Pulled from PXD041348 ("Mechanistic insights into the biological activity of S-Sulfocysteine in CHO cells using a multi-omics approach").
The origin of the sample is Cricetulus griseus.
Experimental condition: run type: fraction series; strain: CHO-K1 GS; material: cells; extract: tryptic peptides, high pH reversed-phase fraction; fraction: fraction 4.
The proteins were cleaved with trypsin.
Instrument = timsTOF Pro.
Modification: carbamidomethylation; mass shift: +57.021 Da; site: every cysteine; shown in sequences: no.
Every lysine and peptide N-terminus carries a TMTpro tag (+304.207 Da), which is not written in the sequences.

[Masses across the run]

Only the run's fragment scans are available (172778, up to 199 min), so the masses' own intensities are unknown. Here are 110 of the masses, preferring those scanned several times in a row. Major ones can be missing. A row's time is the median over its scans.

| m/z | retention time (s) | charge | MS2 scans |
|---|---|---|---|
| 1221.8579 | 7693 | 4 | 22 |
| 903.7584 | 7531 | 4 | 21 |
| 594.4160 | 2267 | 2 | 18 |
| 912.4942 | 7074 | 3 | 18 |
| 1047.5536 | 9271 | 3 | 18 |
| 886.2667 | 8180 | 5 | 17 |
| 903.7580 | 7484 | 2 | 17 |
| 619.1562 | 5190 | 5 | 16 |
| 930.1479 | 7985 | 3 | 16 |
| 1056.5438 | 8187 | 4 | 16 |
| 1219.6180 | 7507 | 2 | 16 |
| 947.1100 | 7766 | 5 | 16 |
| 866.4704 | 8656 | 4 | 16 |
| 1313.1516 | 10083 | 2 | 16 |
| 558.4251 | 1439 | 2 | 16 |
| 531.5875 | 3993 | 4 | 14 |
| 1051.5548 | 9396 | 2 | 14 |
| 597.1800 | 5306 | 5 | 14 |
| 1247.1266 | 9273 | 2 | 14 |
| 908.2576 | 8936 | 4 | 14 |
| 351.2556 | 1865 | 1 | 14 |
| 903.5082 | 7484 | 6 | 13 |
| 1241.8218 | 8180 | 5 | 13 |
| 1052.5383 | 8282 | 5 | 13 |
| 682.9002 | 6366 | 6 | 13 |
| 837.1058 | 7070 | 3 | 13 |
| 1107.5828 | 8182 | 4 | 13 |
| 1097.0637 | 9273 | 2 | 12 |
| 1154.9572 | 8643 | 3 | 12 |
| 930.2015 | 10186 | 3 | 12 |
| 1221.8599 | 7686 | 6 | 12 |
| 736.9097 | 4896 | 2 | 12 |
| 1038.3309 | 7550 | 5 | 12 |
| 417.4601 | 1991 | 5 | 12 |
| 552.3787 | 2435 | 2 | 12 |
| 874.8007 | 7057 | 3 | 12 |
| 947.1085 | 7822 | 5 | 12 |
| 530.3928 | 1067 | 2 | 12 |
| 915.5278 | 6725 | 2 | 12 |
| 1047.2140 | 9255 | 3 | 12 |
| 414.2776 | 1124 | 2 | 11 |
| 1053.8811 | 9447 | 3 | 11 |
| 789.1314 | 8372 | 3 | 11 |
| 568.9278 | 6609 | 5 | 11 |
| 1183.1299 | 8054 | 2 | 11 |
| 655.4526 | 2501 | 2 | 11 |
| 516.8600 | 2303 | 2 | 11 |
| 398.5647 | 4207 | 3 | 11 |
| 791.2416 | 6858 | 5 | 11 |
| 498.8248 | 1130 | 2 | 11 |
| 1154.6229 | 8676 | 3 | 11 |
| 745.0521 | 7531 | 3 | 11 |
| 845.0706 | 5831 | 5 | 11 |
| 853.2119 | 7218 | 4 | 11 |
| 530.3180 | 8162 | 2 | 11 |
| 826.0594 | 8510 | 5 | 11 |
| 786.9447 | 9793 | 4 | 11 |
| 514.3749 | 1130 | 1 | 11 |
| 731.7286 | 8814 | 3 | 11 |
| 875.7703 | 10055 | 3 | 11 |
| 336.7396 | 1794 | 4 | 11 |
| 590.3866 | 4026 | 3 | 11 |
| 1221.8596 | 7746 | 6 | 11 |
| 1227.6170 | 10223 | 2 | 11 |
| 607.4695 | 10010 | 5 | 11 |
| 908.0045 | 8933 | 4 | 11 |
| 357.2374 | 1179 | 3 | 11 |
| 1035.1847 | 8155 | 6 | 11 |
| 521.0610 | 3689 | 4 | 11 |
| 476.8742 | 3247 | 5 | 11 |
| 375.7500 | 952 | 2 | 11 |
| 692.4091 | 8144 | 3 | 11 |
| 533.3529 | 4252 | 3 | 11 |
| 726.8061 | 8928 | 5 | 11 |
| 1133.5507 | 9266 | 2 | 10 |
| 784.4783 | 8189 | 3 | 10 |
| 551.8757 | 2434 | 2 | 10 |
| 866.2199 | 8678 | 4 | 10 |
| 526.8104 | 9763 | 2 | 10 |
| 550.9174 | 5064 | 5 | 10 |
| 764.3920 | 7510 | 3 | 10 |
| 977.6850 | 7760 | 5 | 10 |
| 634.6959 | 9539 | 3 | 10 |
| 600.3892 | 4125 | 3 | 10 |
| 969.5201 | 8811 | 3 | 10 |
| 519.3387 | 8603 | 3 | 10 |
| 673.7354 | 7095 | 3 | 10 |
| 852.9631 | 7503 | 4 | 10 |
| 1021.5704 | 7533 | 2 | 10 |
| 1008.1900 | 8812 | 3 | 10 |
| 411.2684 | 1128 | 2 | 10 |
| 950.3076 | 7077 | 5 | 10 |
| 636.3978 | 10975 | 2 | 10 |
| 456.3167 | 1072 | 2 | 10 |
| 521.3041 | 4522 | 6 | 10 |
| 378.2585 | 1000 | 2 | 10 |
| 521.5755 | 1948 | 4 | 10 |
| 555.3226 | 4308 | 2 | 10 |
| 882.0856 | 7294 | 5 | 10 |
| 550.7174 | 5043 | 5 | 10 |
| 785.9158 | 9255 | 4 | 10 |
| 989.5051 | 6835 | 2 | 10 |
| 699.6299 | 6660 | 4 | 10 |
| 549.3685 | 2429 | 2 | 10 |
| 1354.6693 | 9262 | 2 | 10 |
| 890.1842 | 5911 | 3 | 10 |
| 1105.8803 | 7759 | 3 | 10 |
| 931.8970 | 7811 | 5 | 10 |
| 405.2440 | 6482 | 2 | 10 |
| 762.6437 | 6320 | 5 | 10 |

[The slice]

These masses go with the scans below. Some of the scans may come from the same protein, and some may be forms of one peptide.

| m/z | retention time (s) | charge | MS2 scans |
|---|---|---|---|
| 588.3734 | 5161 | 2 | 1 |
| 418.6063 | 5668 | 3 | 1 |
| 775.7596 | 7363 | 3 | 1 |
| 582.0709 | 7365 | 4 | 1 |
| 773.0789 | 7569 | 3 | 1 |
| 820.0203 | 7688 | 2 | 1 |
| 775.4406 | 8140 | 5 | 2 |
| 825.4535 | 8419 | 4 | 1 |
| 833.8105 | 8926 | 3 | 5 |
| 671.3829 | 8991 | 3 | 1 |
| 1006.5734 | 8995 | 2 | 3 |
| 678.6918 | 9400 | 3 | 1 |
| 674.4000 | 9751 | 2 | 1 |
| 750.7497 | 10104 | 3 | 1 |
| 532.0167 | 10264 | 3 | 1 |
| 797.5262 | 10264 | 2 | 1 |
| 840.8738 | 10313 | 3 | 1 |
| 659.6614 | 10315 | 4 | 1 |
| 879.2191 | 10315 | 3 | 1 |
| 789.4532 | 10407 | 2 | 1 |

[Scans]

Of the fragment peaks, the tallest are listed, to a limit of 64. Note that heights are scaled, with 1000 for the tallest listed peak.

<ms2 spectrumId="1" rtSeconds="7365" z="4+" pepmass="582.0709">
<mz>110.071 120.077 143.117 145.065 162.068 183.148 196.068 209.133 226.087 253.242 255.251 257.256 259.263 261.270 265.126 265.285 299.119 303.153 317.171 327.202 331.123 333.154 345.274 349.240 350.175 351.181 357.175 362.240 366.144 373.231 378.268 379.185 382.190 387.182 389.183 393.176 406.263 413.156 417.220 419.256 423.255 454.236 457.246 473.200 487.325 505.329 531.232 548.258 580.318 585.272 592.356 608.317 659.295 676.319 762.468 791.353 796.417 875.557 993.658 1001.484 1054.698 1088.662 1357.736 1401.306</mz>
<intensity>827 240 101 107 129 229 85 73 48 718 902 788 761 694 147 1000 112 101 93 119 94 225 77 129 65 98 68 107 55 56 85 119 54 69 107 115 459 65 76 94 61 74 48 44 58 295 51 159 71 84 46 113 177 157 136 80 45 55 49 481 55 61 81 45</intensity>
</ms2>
Proposed peptide: TVISGLVNHVPLDQMQNR, 99%
Peak labels: 110.071 [imm(H)], 327.202 [int(LVN)], 357.175 [int(LDQ)], 378.268 [a1], 406.263 [b1], 417.220 [y3], 487.325 [b2-H2O], 505.329 [b2], 531.232 [y4-NH3], 548.258 [y4], 585.272 [int(PLDQM)], 659.295 [y5-NH3], 676.319 [y5], 762.468 [b5], 791.353 [y6], 875.557 [b6], 1001.484 [y8], 1088.662 [b8]

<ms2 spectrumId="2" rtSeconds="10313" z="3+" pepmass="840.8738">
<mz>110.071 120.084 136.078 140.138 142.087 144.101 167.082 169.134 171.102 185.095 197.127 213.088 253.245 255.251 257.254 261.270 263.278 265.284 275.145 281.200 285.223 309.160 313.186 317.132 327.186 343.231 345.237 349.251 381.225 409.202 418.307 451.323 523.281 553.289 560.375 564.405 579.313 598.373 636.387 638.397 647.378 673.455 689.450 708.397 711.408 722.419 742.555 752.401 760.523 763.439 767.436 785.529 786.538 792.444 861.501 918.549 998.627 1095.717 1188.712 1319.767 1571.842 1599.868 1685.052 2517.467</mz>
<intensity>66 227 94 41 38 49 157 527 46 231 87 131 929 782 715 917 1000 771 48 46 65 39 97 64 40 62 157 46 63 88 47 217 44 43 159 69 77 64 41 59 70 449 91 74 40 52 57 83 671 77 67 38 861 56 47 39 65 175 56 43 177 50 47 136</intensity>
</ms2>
Proposed peptide: LAAIIPDPVVAPSIVPVLK, 90%
Peak labels: 451.323 [y1], 560.375 [b3], 564.405 [y2], 579.313 [int(PDPVVA)], 673.455 [b4], 760.523 [y4], 786.538 [b5], 998.627 [b7]

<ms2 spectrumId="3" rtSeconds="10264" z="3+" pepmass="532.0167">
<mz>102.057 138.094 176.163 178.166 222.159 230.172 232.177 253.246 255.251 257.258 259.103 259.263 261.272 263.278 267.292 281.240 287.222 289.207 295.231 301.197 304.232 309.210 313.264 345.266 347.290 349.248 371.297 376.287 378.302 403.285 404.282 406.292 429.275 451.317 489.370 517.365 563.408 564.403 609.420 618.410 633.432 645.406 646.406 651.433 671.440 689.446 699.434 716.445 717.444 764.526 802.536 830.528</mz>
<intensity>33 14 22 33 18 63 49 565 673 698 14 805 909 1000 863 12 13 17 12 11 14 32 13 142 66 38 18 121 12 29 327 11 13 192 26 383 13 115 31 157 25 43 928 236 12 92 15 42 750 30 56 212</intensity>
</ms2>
Proposed peptide: VLEALLSLK, 99%
Peak labels: 376.287 [a1], 404.282 [b1], 451.317 [y1], 489.370 [a2], 517.365 [b2], 564.403 [y2], 618.410 [a3], 646.406 [b3], 651.433 [y3], 689.446 [a4], 699.434 [b4-H2O], 717.444 [b4], 764.526 [y4], 802.536 [a5], 830.528 [b5]

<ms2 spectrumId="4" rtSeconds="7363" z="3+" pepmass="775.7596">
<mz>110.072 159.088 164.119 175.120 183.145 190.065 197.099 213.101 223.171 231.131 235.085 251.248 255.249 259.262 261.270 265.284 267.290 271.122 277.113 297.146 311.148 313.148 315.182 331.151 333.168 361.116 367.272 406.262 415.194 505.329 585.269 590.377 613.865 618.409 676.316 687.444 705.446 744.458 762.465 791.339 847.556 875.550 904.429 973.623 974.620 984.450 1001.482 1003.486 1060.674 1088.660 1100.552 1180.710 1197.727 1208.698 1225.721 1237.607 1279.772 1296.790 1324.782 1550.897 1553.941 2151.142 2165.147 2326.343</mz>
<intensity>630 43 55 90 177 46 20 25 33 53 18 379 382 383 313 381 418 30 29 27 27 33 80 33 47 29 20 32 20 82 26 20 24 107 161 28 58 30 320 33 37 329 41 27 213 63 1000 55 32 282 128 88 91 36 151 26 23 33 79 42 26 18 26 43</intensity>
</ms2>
Same neutral mass as scan 1, in a different charge state and at about the same time. The peaks in common include scan 1's b1, b2, b5, b6, b8, y5, y6 and y8.
Proposed peptide: TVISGLVNHVPLDQMQNR, 99%
Peak labels: 110.072 [imm(H)], 175.120 [y1], 406.262 [b1], 505.329 [b2], 585.269 [int(PLDQM)], 618.409 [b3], 676.316 [y5], 705.446 [b4], 744.458 [b5-H2O], 762.465 [b5], 791.339 [y6], 847.556 [a6], 875.550 [b6], 904.429 [y7], 974.620 [b7], 984.450 [y8-NH3], 1001.482 [y8], 1088.660 [b8], 1100.552 [y9], 1197.727 [a9], 1208.698 [b9-NH3], 1225.721 [b9], 1237.607 [y10], 1296.790 [a10], 1324.782 [b10], 2151.142 [b17]

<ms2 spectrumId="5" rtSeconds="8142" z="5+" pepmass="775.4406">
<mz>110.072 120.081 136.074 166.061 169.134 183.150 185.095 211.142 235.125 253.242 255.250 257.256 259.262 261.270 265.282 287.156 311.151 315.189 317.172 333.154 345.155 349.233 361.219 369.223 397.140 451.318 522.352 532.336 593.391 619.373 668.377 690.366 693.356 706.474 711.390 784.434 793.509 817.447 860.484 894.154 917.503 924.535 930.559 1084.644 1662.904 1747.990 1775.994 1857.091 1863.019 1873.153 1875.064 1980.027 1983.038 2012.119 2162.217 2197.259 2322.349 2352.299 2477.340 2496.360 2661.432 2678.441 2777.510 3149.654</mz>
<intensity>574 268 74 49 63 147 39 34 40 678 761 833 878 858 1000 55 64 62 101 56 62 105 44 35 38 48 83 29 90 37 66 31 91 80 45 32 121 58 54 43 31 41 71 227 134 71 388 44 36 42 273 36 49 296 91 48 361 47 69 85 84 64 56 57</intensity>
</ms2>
Proposed peptide: LNSVQSSERPLFLVHPIEGSTTVFHSLAAK, 90%
Peak labels: 110.072 [imm(H)], 120.081 [imm(F)], 451.318 [y1], 522.352 [y2], 532.336 [b2], 593.391 [y3], 619.373 [b3], 693.356 [b10-NH3++], 706.474 [y4], 784.434 [b18+++], 793.509 [y5], 817.447 [y13-H2O++], 930.559 [y6], 1662.904 [b12], 1747.990 [a13], 1775.994 [b13], 1875.064 [b14], 2012.119 [b15], 2477.340 [b20-H2O], 3149.654 [b26-H2O]

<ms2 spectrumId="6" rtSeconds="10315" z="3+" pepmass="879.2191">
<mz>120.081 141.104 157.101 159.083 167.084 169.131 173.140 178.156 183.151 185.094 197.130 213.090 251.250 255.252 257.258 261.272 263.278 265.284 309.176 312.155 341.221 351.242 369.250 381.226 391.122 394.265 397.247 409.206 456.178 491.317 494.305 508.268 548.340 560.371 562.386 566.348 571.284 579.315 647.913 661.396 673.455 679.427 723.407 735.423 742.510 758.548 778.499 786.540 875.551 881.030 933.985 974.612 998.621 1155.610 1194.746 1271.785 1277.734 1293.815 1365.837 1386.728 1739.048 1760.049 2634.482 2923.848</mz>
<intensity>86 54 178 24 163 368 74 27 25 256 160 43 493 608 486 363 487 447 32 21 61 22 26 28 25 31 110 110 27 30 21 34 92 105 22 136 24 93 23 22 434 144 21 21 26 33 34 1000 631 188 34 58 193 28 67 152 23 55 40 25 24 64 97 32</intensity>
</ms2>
Relative to scan 2, the neutral mass is about 115.04 Da heavier. Shared peaks include that scan's b3, b4, b5 and b7. Shifted by that mass: that scan's y1 to 566.348 (y2 here), y2 to 679.427 (y3 here), y4 to 875.551 (y5 here).
Proposed peptide: LAAIIPDPVVAPSIVPVLKD, 99%
Peak labels: 312.155 [int(DPV)], 369.250 [int(AAII)], 397.247 [int(PSIV)], 409.206 [int(PDPV)], 548.340 [y2-H2O], 560.371 [b3], 566.348 [y2], 579.315 [int(PDPVVA)], 673.455 [b4], 679.427 [y3], 742.510 [int(PVLK)], 758.548 [a5], 778.499 [y4], 786.540 [b5], 875.551 [y5], 974.612 [y6], 998.621 [b7], 1194.746 [b9], 1271.785 [y9], 1293.815 [b10]

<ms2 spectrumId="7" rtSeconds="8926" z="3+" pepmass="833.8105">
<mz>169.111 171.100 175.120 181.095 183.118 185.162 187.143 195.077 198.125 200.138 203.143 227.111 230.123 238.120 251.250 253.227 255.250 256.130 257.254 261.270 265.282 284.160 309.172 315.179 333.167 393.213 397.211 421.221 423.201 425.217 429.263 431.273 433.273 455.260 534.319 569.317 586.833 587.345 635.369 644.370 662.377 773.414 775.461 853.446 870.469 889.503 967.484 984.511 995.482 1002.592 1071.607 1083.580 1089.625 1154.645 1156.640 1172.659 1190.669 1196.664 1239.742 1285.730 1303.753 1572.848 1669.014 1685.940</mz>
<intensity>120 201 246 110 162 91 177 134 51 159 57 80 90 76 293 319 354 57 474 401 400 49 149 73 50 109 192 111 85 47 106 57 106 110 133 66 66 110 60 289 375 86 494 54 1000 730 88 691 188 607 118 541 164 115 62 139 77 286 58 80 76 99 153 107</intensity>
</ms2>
Proposed peptide: QTQLNLSTLLVNPEGPTLTR, 99%
Peak labels: 175.120 [y1], 238.120 [int(GPT-H2O)], 256.130 [int(GPT)], 433.273 [b1], 534.319 [b2], 587.345 [y5], 644.370 [y6], 662.377 [b3], 773.414 [y7], 775.461 [b4], 853.446 [y8-NH3], 870.469 [y8], 889.503 [b5], 967.484 [y9-NH3], 984.511 [y9], 1002.592 [b6], 1071.607 [b7-H2O], 1083.580 [y10], 1089.625 [b7], 1172.659 [b8-H2O], 1190.669 [b8], 1196.664 [y11], 1285.730 [b9-H2O], 1303.753 [b9]

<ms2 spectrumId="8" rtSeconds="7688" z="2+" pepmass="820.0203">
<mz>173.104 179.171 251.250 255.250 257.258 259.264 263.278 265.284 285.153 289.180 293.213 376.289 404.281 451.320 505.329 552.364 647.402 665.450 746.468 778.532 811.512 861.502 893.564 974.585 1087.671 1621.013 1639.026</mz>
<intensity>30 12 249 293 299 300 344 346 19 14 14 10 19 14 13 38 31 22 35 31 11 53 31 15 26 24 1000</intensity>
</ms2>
Proposed peptide: VTAAVDLITK, 90%
Peak labels: 376.289 [a1], 404.281 [b1], 451.320 [y1], 505.329 [b2], 552.364 [y2], 647.402 [b4], 665.450 [y3], 746.468 [b5], 778.532 [y4], 811.512 [precursor-NH3++], 861.502 [b6], 893.564 [y5], 974.585 [b7], 1087.671 [b8], 1639.026 [precursor]

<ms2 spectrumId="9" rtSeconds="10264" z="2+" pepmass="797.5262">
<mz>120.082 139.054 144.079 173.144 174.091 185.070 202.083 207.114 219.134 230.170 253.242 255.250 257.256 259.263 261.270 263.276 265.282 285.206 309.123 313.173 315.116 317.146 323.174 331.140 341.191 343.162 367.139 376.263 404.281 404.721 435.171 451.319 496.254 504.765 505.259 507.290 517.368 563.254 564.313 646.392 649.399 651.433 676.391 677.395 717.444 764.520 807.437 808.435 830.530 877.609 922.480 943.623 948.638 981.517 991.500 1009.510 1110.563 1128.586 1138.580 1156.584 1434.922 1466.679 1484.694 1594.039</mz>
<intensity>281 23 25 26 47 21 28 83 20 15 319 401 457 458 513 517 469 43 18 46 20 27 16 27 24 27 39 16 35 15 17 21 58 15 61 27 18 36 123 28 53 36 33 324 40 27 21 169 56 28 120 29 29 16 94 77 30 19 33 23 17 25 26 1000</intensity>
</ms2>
The same neutral mass as scan 3, in a different charge state and at about the same time. The peaks in common include scan 3's b1, b2, b4, b5, y1, y3 and y4.
Proposed peptide: VLEALLSLK, 90%
Peak labels: 404.281 [b1], 451.319 [y1], 517.368 [b2], 651.433 [y3], 717.444 [b4], 764.520 [y4], 830.530 [b5], 877.609 [y5], 943.623 [b6], 948.638 [y6], 1594.039 [precursor]

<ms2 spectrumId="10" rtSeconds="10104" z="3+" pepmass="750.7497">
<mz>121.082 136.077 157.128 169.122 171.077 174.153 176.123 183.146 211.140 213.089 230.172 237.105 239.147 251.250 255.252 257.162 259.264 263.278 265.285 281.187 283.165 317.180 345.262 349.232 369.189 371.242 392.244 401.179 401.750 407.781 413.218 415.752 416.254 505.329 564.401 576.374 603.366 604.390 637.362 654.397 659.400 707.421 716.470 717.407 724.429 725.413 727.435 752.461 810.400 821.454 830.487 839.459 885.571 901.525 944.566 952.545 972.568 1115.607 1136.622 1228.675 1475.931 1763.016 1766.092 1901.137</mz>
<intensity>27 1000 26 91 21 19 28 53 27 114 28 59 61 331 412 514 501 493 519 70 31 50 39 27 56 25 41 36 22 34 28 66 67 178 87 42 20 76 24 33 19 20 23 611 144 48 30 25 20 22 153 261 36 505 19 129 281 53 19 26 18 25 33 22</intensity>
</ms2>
Proposed peptide: SIPDLAAYYIDCIK, 99%
Peak labels: 136.077 [imm(Y)], 392.244 [b1], 505.329 [b2], 564.401 [y2], 717.407 [b4], 724.429 [y3], 821.454 [y4-H2O], 830.487 [b5], 839.459 [y4], 901.525 [b6], 944.566 [a7], 952.545 [y5], 972.568 [b7], 1115.607 [y6]

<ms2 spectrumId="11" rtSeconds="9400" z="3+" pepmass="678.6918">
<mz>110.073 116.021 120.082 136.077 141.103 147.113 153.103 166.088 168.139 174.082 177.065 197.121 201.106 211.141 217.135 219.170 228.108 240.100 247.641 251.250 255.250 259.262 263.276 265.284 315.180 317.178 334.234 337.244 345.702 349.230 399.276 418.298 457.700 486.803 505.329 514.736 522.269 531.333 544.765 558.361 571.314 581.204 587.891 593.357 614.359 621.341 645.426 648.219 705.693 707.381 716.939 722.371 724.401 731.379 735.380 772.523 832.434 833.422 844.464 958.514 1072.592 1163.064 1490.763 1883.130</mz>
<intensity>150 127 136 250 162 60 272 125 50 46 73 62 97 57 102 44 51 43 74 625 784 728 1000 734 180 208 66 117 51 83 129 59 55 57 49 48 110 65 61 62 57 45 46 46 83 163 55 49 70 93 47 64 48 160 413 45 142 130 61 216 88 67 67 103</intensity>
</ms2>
Proposed peptide: GCVNPMINIEQLWR, 90%
Peak labels: 522.269 [b2], 621.341 [b3], 707.381 [y11++], 731.379 [y5], 735.380 [b4], 832.434 [b5], 844.464 [y6], 958.514 [y7]

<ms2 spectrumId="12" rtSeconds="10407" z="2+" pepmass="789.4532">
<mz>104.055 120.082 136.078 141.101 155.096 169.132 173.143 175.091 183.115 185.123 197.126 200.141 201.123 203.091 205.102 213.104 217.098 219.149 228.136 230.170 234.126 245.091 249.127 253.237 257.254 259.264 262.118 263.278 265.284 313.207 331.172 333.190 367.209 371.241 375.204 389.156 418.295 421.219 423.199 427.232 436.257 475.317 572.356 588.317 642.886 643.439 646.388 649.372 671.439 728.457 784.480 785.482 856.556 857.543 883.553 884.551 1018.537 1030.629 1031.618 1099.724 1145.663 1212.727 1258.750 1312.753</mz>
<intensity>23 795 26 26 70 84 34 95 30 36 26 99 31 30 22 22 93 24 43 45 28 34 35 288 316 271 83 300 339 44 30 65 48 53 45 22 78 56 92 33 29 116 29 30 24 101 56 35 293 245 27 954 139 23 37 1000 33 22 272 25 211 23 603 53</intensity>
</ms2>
Proposed peptide: LGPVGGVFNLAMV, 99%
Peak labels: 104.055 [imm(M)], 120.082 [imm(F)], 169.132 [int(PV-CO)], 197.126 [int(PV)], 200.141 [int(NL-CO)], 228.136 [int(NL)], 249.127 [y2], 262.118 [int(FN)], 375.204 [int(FNL)], 418.295 [b1], 475.317 [b2], 671.439 [b4], 728.457 [b5], 785.482 [b6], 856.556 [a7], 884.551 [b7], 1031.618 [b8], 1145.663 [b9], 1258.750 [b10], 1312.753 [b11-NH3]

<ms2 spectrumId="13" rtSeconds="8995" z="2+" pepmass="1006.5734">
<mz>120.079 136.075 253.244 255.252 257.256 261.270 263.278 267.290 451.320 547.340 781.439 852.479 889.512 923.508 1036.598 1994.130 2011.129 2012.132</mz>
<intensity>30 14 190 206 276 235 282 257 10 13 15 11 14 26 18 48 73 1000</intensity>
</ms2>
Proposed peptide: ELSFAALSFYQK, 90%
Peak labels: 120.079 [imm(F)], 136.075 [imm(Y)], 451.320 [y1], 547.340 [b2], 781.439 [b4], 852.479 [b5], 889.512 [y4], 923.508 [b6], 1036.598 [b7], 2012.132 [precursor]

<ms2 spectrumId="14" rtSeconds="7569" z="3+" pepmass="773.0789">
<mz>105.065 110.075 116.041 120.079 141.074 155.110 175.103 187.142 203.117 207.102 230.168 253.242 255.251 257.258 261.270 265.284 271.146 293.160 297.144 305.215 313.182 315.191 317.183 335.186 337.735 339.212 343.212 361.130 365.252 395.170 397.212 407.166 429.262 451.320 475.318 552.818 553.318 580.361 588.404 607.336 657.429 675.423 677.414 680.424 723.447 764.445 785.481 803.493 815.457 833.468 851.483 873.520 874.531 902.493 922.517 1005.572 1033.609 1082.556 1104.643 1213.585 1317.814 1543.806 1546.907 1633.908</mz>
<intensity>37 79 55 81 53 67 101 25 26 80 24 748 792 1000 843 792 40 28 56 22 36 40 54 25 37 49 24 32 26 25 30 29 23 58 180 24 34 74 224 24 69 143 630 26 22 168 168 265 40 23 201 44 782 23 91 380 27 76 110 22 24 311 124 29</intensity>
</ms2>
Proposed peptide: GILSQAMVMCASSPEK, 99%
Peak labels: 305.215 [intact tag], 339.212 [y3++], 451.320 [y1], 475.318 [b2], 580.361 [y2], 588.404 [b3], 657.429 [b4-H2O], 677.414 [y3], 764.445 [y4], 785.481 [b5-H2O], 803.493 [b5], 833.468 [y5-H2O], 851.483 [y5], 874.531 [b6], 922.517 [y6], 1005.572 [b7], 1082.556 [y7], 1104.643 [b8], 1213.585 [y8]

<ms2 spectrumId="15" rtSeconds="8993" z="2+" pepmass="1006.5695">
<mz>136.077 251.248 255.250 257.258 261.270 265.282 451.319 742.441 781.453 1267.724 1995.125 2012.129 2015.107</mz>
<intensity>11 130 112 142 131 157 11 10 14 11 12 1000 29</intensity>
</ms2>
Proposed peptide: ELSFAALSFYQK, 90%
Peak labels: 136.077 [imm(Y)], 451.319 [y1], 742.441 [y3], 781.453 [b4], 2012.129 [precursor]

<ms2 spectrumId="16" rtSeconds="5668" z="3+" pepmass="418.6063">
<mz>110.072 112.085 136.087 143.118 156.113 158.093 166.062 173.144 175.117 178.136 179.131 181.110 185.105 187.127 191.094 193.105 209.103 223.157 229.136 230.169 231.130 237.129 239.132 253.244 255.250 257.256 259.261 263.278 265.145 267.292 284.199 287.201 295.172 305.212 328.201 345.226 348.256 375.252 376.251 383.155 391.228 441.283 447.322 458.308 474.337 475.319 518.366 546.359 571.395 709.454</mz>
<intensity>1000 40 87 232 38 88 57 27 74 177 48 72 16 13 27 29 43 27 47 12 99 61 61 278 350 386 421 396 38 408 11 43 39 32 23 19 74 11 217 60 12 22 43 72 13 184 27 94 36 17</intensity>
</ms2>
Proposed peptide: AVAHILGIR, 99%
Peak labels: 110.072 [imm(H)], 158.093 [y1-NH3], 175.117 [y1], 284.199 [int(ILG)], 305.212 [intact tag], 328.201 [y3-NH3], 345.226 [y3], 348.256 [a1], 376.251 [b1], 441.283 [y4-NH3], 447.322 [a2], 458.308 [y4], 475.319 [b2], 518.366 [a3], 546.359 [b3], 571.395 [y5]

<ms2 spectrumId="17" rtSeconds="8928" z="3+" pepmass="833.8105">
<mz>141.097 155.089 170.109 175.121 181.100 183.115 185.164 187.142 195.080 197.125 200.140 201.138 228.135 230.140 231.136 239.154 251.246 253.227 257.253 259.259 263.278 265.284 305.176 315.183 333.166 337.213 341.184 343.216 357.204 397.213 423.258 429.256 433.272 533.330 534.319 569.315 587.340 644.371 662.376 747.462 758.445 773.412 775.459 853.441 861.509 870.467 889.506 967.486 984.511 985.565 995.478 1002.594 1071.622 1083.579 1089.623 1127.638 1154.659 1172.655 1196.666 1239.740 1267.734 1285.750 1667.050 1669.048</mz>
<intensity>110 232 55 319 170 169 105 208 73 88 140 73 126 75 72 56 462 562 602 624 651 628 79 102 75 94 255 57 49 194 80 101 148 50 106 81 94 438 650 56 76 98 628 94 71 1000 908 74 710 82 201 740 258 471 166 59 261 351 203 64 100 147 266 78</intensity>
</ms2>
Same precursor as scan 7 and at about the same time. Recurring here: that scan's b7, y1, y6, y7, y8, y9, y10 and y11.
Proposed peptide: QTQLNLSTLLVNPEGPTLTR, 99%
Peak labels: 175.121 [y1], 200.140 [int(LN-CO)], 228.135 [int(LN)], 433.272 [b1], 534.319 [b2], 644.371 [y6], 662.376 [b3], 758.445 [b4-NH3], 773.412 [y7], 775.459 [b4], 853.441 [y8-NH3], 861.509 [a5], 870.467 [y8], 889.506 [b5], 967.486 [y9-NH3], 984.511 [y9], 985.565 [b6-NH3], 1002.594 [b6], 1071.622 [b7-H2O], 1083.579 [y10], 1089.623 [b7], 1172.655 [b8-H2O], 1196.666 [y11], 1285.750 [b9-H2O]

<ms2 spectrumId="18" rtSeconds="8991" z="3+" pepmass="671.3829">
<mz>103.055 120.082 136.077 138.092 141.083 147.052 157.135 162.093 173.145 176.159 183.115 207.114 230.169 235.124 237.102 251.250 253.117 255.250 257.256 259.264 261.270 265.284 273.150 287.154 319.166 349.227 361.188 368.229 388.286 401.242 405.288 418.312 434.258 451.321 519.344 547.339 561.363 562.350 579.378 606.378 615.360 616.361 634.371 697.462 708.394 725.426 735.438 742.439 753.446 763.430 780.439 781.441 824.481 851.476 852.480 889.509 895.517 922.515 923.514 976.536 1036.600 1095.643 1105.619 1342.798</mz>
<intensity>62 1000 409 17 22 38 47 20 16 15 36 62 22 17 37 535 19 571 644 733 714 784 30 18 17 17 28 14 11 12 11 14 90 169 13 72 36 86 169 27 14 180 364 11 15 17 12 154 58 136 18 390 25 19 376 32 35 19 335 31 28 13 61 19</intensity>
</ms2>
The same neutral mass as scan 15, in a different charge state and at about the same time. Recurring here: scan 15's b4, y1 and y3.
Proposed peptide: ELSFAALSFYQK, 99%
Peak labels: 120.082 [imm(F)], 136.077 [imm(Y)], 434.258 [b1], 451.321 [y1], 519.344 [a2], 547.339 [b2], 562.350 [y2-NH3], 579.378 [y2], 606.378 [a3], 616.361 [y8++], 634.371 [b3], 725.426 [y3-NH3], 742.439 [y3], 753.446 [a4], 763.430 [b4-H2O], 781.441 [b4], 824.481 [a5], 852.480 [b5], 889.509 [y4], 895.517 [a6], 923.514 [b6], 976.536 [y5], 1036.600 [b7], 1105.619 [b8-H2O]

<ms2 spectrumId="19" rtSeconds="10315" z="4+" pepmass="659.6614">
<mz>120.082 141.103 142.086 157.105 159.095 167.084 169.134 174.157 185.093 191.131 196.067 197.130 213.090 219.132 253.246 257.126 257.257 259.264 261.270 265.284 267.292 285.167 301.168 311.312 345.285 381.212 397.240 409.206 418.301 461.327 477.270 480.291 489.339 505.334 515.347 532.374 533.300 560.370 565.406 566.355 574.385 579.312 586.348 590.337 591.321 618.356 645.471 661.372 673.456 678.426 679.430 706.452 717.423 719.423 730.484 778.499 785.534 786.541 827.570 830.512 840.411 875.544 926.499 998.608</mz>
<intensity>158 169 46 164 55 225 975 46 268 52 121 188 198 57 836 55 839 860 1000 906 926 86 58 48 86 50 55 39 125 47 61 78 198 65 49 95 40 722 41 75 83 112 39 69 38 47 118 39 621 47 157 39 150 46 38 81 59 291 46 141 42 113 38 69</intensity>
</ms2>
Same neutral mass as scan 6, at another charge and at about the same time. Recurring here: that scan's b3, b4, b5, b7, y2, y3, y4 and y5.
Proposed peptide: LAAIIPDPVVAPSIVPVLKD, 99%
Peak labels: 409.206 [int(PDPV)], 418.301 [b1], 489.339 [b2], 532.374 [a3], 560.370 [b3], 566.355 [y2], 579.312 [int(PDPVVA)], 673.456 [b4], 679.430 [y3], 778.499 [y4], 786.541 [b5], 875.544 [y5], 998.608 [b7]

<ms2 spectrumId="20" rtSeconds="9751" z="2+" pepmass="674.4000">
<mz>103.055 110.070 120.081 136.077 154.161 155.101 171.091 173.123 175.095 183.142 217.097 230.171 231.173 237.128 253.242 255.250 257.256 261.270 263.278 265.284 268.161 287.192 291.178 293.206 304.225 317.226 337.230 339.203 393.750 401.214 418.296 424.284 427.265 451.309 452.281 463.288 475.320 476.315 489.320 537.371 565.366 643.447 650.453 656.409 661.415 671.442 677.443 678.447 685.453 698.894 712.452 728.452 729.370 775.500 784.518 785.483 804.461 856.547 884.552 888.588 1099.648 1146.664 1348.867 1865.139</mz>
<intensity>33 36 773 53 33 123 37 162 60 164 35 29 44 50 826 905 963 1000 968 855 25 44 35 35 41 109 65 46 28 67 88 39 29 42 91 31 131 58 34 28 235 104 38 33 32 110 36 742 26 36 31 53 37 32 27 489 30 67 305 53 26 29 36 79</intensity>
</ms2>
Relative to scan 12, the neutral mass is about 230.11 Da lighter. Shared peaks include scan 12's b1, b2, b4, b6 and b7.
Proposed peptide: LGPVGGVFNLA, 70%
Peak labels: 120.081 [imm(F)], 418.296 [b1], 475.320 [b2], 643.447 [a4], 671.442 [b4], 785.483 [b6], 884.552 [b7]

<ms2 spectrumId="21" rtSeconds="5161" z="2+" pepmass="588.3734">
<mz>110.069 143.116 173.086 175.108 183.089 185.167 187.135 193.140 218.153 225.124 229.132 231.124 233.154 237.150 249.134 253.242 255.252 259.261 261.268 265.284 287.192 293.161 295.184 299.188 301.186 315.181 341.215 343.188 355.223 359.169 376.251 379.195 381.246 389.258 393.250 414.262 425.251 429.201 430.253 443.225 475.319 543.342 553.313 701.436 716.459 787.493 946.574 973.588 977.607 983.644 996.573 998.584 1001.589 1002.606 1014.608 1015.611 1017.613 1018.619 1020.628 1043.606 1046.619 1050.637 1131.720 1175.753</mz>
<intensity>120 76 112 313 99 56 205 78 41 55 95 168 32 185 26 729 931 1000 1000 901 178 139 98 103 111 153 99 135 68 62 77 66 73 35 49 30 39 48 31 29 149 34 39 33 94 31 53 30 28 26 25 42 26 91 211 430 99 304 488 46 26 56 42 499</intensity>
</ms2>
Proposed peptide: AVLQATLR, 90%
Peak labels: 376.251 [b1], 389.258 [y3], 475.319 [b2], 701.436 [y6], 716.459 [b4], 787.493 [b5]

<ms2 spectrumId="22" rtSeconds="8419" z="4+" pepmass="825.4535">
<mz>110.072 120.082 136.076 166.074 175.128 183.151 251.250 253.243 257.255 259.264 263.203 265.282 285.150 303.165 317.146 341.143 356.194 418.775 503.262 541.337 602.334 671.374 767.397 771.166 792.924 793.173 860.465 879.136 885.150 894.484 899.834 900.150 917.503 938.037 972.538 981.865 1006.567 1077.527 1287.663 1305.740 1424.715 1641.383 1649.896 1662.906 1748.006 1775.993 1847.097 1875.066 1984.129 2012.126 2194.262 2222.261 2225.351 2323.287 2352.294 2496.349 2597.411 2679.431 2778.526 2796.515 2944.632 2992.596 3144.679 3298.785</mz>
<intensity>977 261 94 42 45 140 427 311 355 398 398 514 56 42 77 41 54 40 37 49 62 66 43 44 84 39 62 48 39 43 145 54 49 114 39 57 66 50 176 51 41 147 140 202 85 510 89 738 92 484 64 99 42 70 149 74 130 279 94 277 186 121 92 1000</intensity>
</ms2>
Compared with scan 5, the neutral mass is about 574.38 Da lighter. The peaks in common include that scan's b12, b13, b14 and b15.
Proposed peptide: LNSVQSSERPLFLVHPIEGSTTVFHSL, 65%
Peak labels: 110.072 [imm(H)], 120.082 [imm(F)], 356.194 [y3], 503.262 [y4], 602.334 [y5], 671.374 [b15+++], 899.834 [b22+++], 938.037 [b14++], 981.865 [b24+++], 1006.567 [b15++], 1077.527 [y10], 1287.663 [y12], 1424.715 [y13], 1649.896 [precursor++], 1662.906 [b12], 1748.006 [a13], 1775.993 [b13], 1875.066 [b14], 1984.129 [a15], 2012.126 [b15], 2194.262 [a17], 2222.261 [b17], 2679.431 [b22-H2O], 2778.526 [b23-H2O], 2796.515 [b23], 3298.785 [precursor]

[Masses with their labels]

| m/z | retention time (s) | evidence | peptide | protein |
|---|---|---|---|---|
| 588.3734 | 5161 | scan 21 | AVLQATLR | AIMP1 |
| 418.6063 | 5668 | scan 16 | AVAHILGIR | Fasn |
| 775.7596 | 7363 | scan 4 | TVISGLVNHVPLDQMQNR | AIMP1 |
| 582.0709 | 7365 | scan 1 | TVISGLVNHVPLDQMQNR | AIMP1 |
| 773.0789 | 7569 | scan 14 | GILSQAMVMCASSPEK | AIMP1 |
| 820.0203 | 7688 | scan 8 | VTAAVDLITK | Fasn |
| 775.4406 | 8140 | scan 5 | LNSVQSSERPLFLVHPIEGSTTVFHSLAAK | Fasn |
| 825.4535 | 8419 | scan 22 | LNSVQSSERPLFLVHPIEGSTTVFHSL (uncertain) | Fasn, if the peptide is right |
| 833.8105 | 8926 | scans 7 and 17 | QTQLNLSTLLVNPEGPTLTR | Fasn |
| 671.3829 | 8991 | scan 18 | ELSFAALSFYQK | Fasn |
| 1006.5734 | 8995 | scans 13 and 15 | ELSFAALSFYQK | Fasn |
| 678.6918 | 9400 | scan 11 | GCVNPMINIEQLWR | Cstf3 |
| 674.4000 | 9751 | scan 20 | LGPVGGVFNLA (uncertain) | Fasn, if the peptide is right |
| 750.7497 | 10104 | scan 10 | SIPDLAAYYIDCIK | Fasn |
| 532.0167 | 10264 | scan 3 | VLEALLSLK | Fasn |
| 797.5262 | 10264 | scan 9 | VLEALLSLK | Fasn |
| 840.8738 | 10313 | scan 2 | LAAIIPDPVVAPSIVPVLK | Cstf3 |
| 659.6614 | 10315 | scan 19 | LAAIIPDPVVAPSIVPVLKD | Cstf3 |
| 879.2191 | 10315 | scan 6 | LAAIIPDPVVAPSIVPVLKD | Cstf3 |
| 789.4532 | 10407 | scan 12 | LGPVGGVFNLAMV | Fasn |

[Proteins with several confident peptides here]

- Scans 1, 4, 14 and 21: 3 peptides of Aminoacyl tRNA synthase complex-interacting multifunctional protein 1 (AIMP1, O54873). These scans cover residues 82-89, 235-252 and 267-282 of its 359 residues.
- Scans 2, 6, 11 and 19: 3 peptides of Cleavage stimulation factor subunit 3 (Cstf3, G3GYX4). These scans cover residues 175-188 and 554-573 of its 717 residues.
- Scans 3, 5, 7, 8, 9, 10, 12, 13, 15, 16, 17 and 18: 8 peptides of Fatty acid synthase (Fasn, G3GXD7). These scans cover residues 1954-1966, 2123-2131, 2206-2255, 2273-2286, 2375-2383, 2389-2398 and 2407-2418 of its 2503 residues. Scans 20 and 22 may belong here too.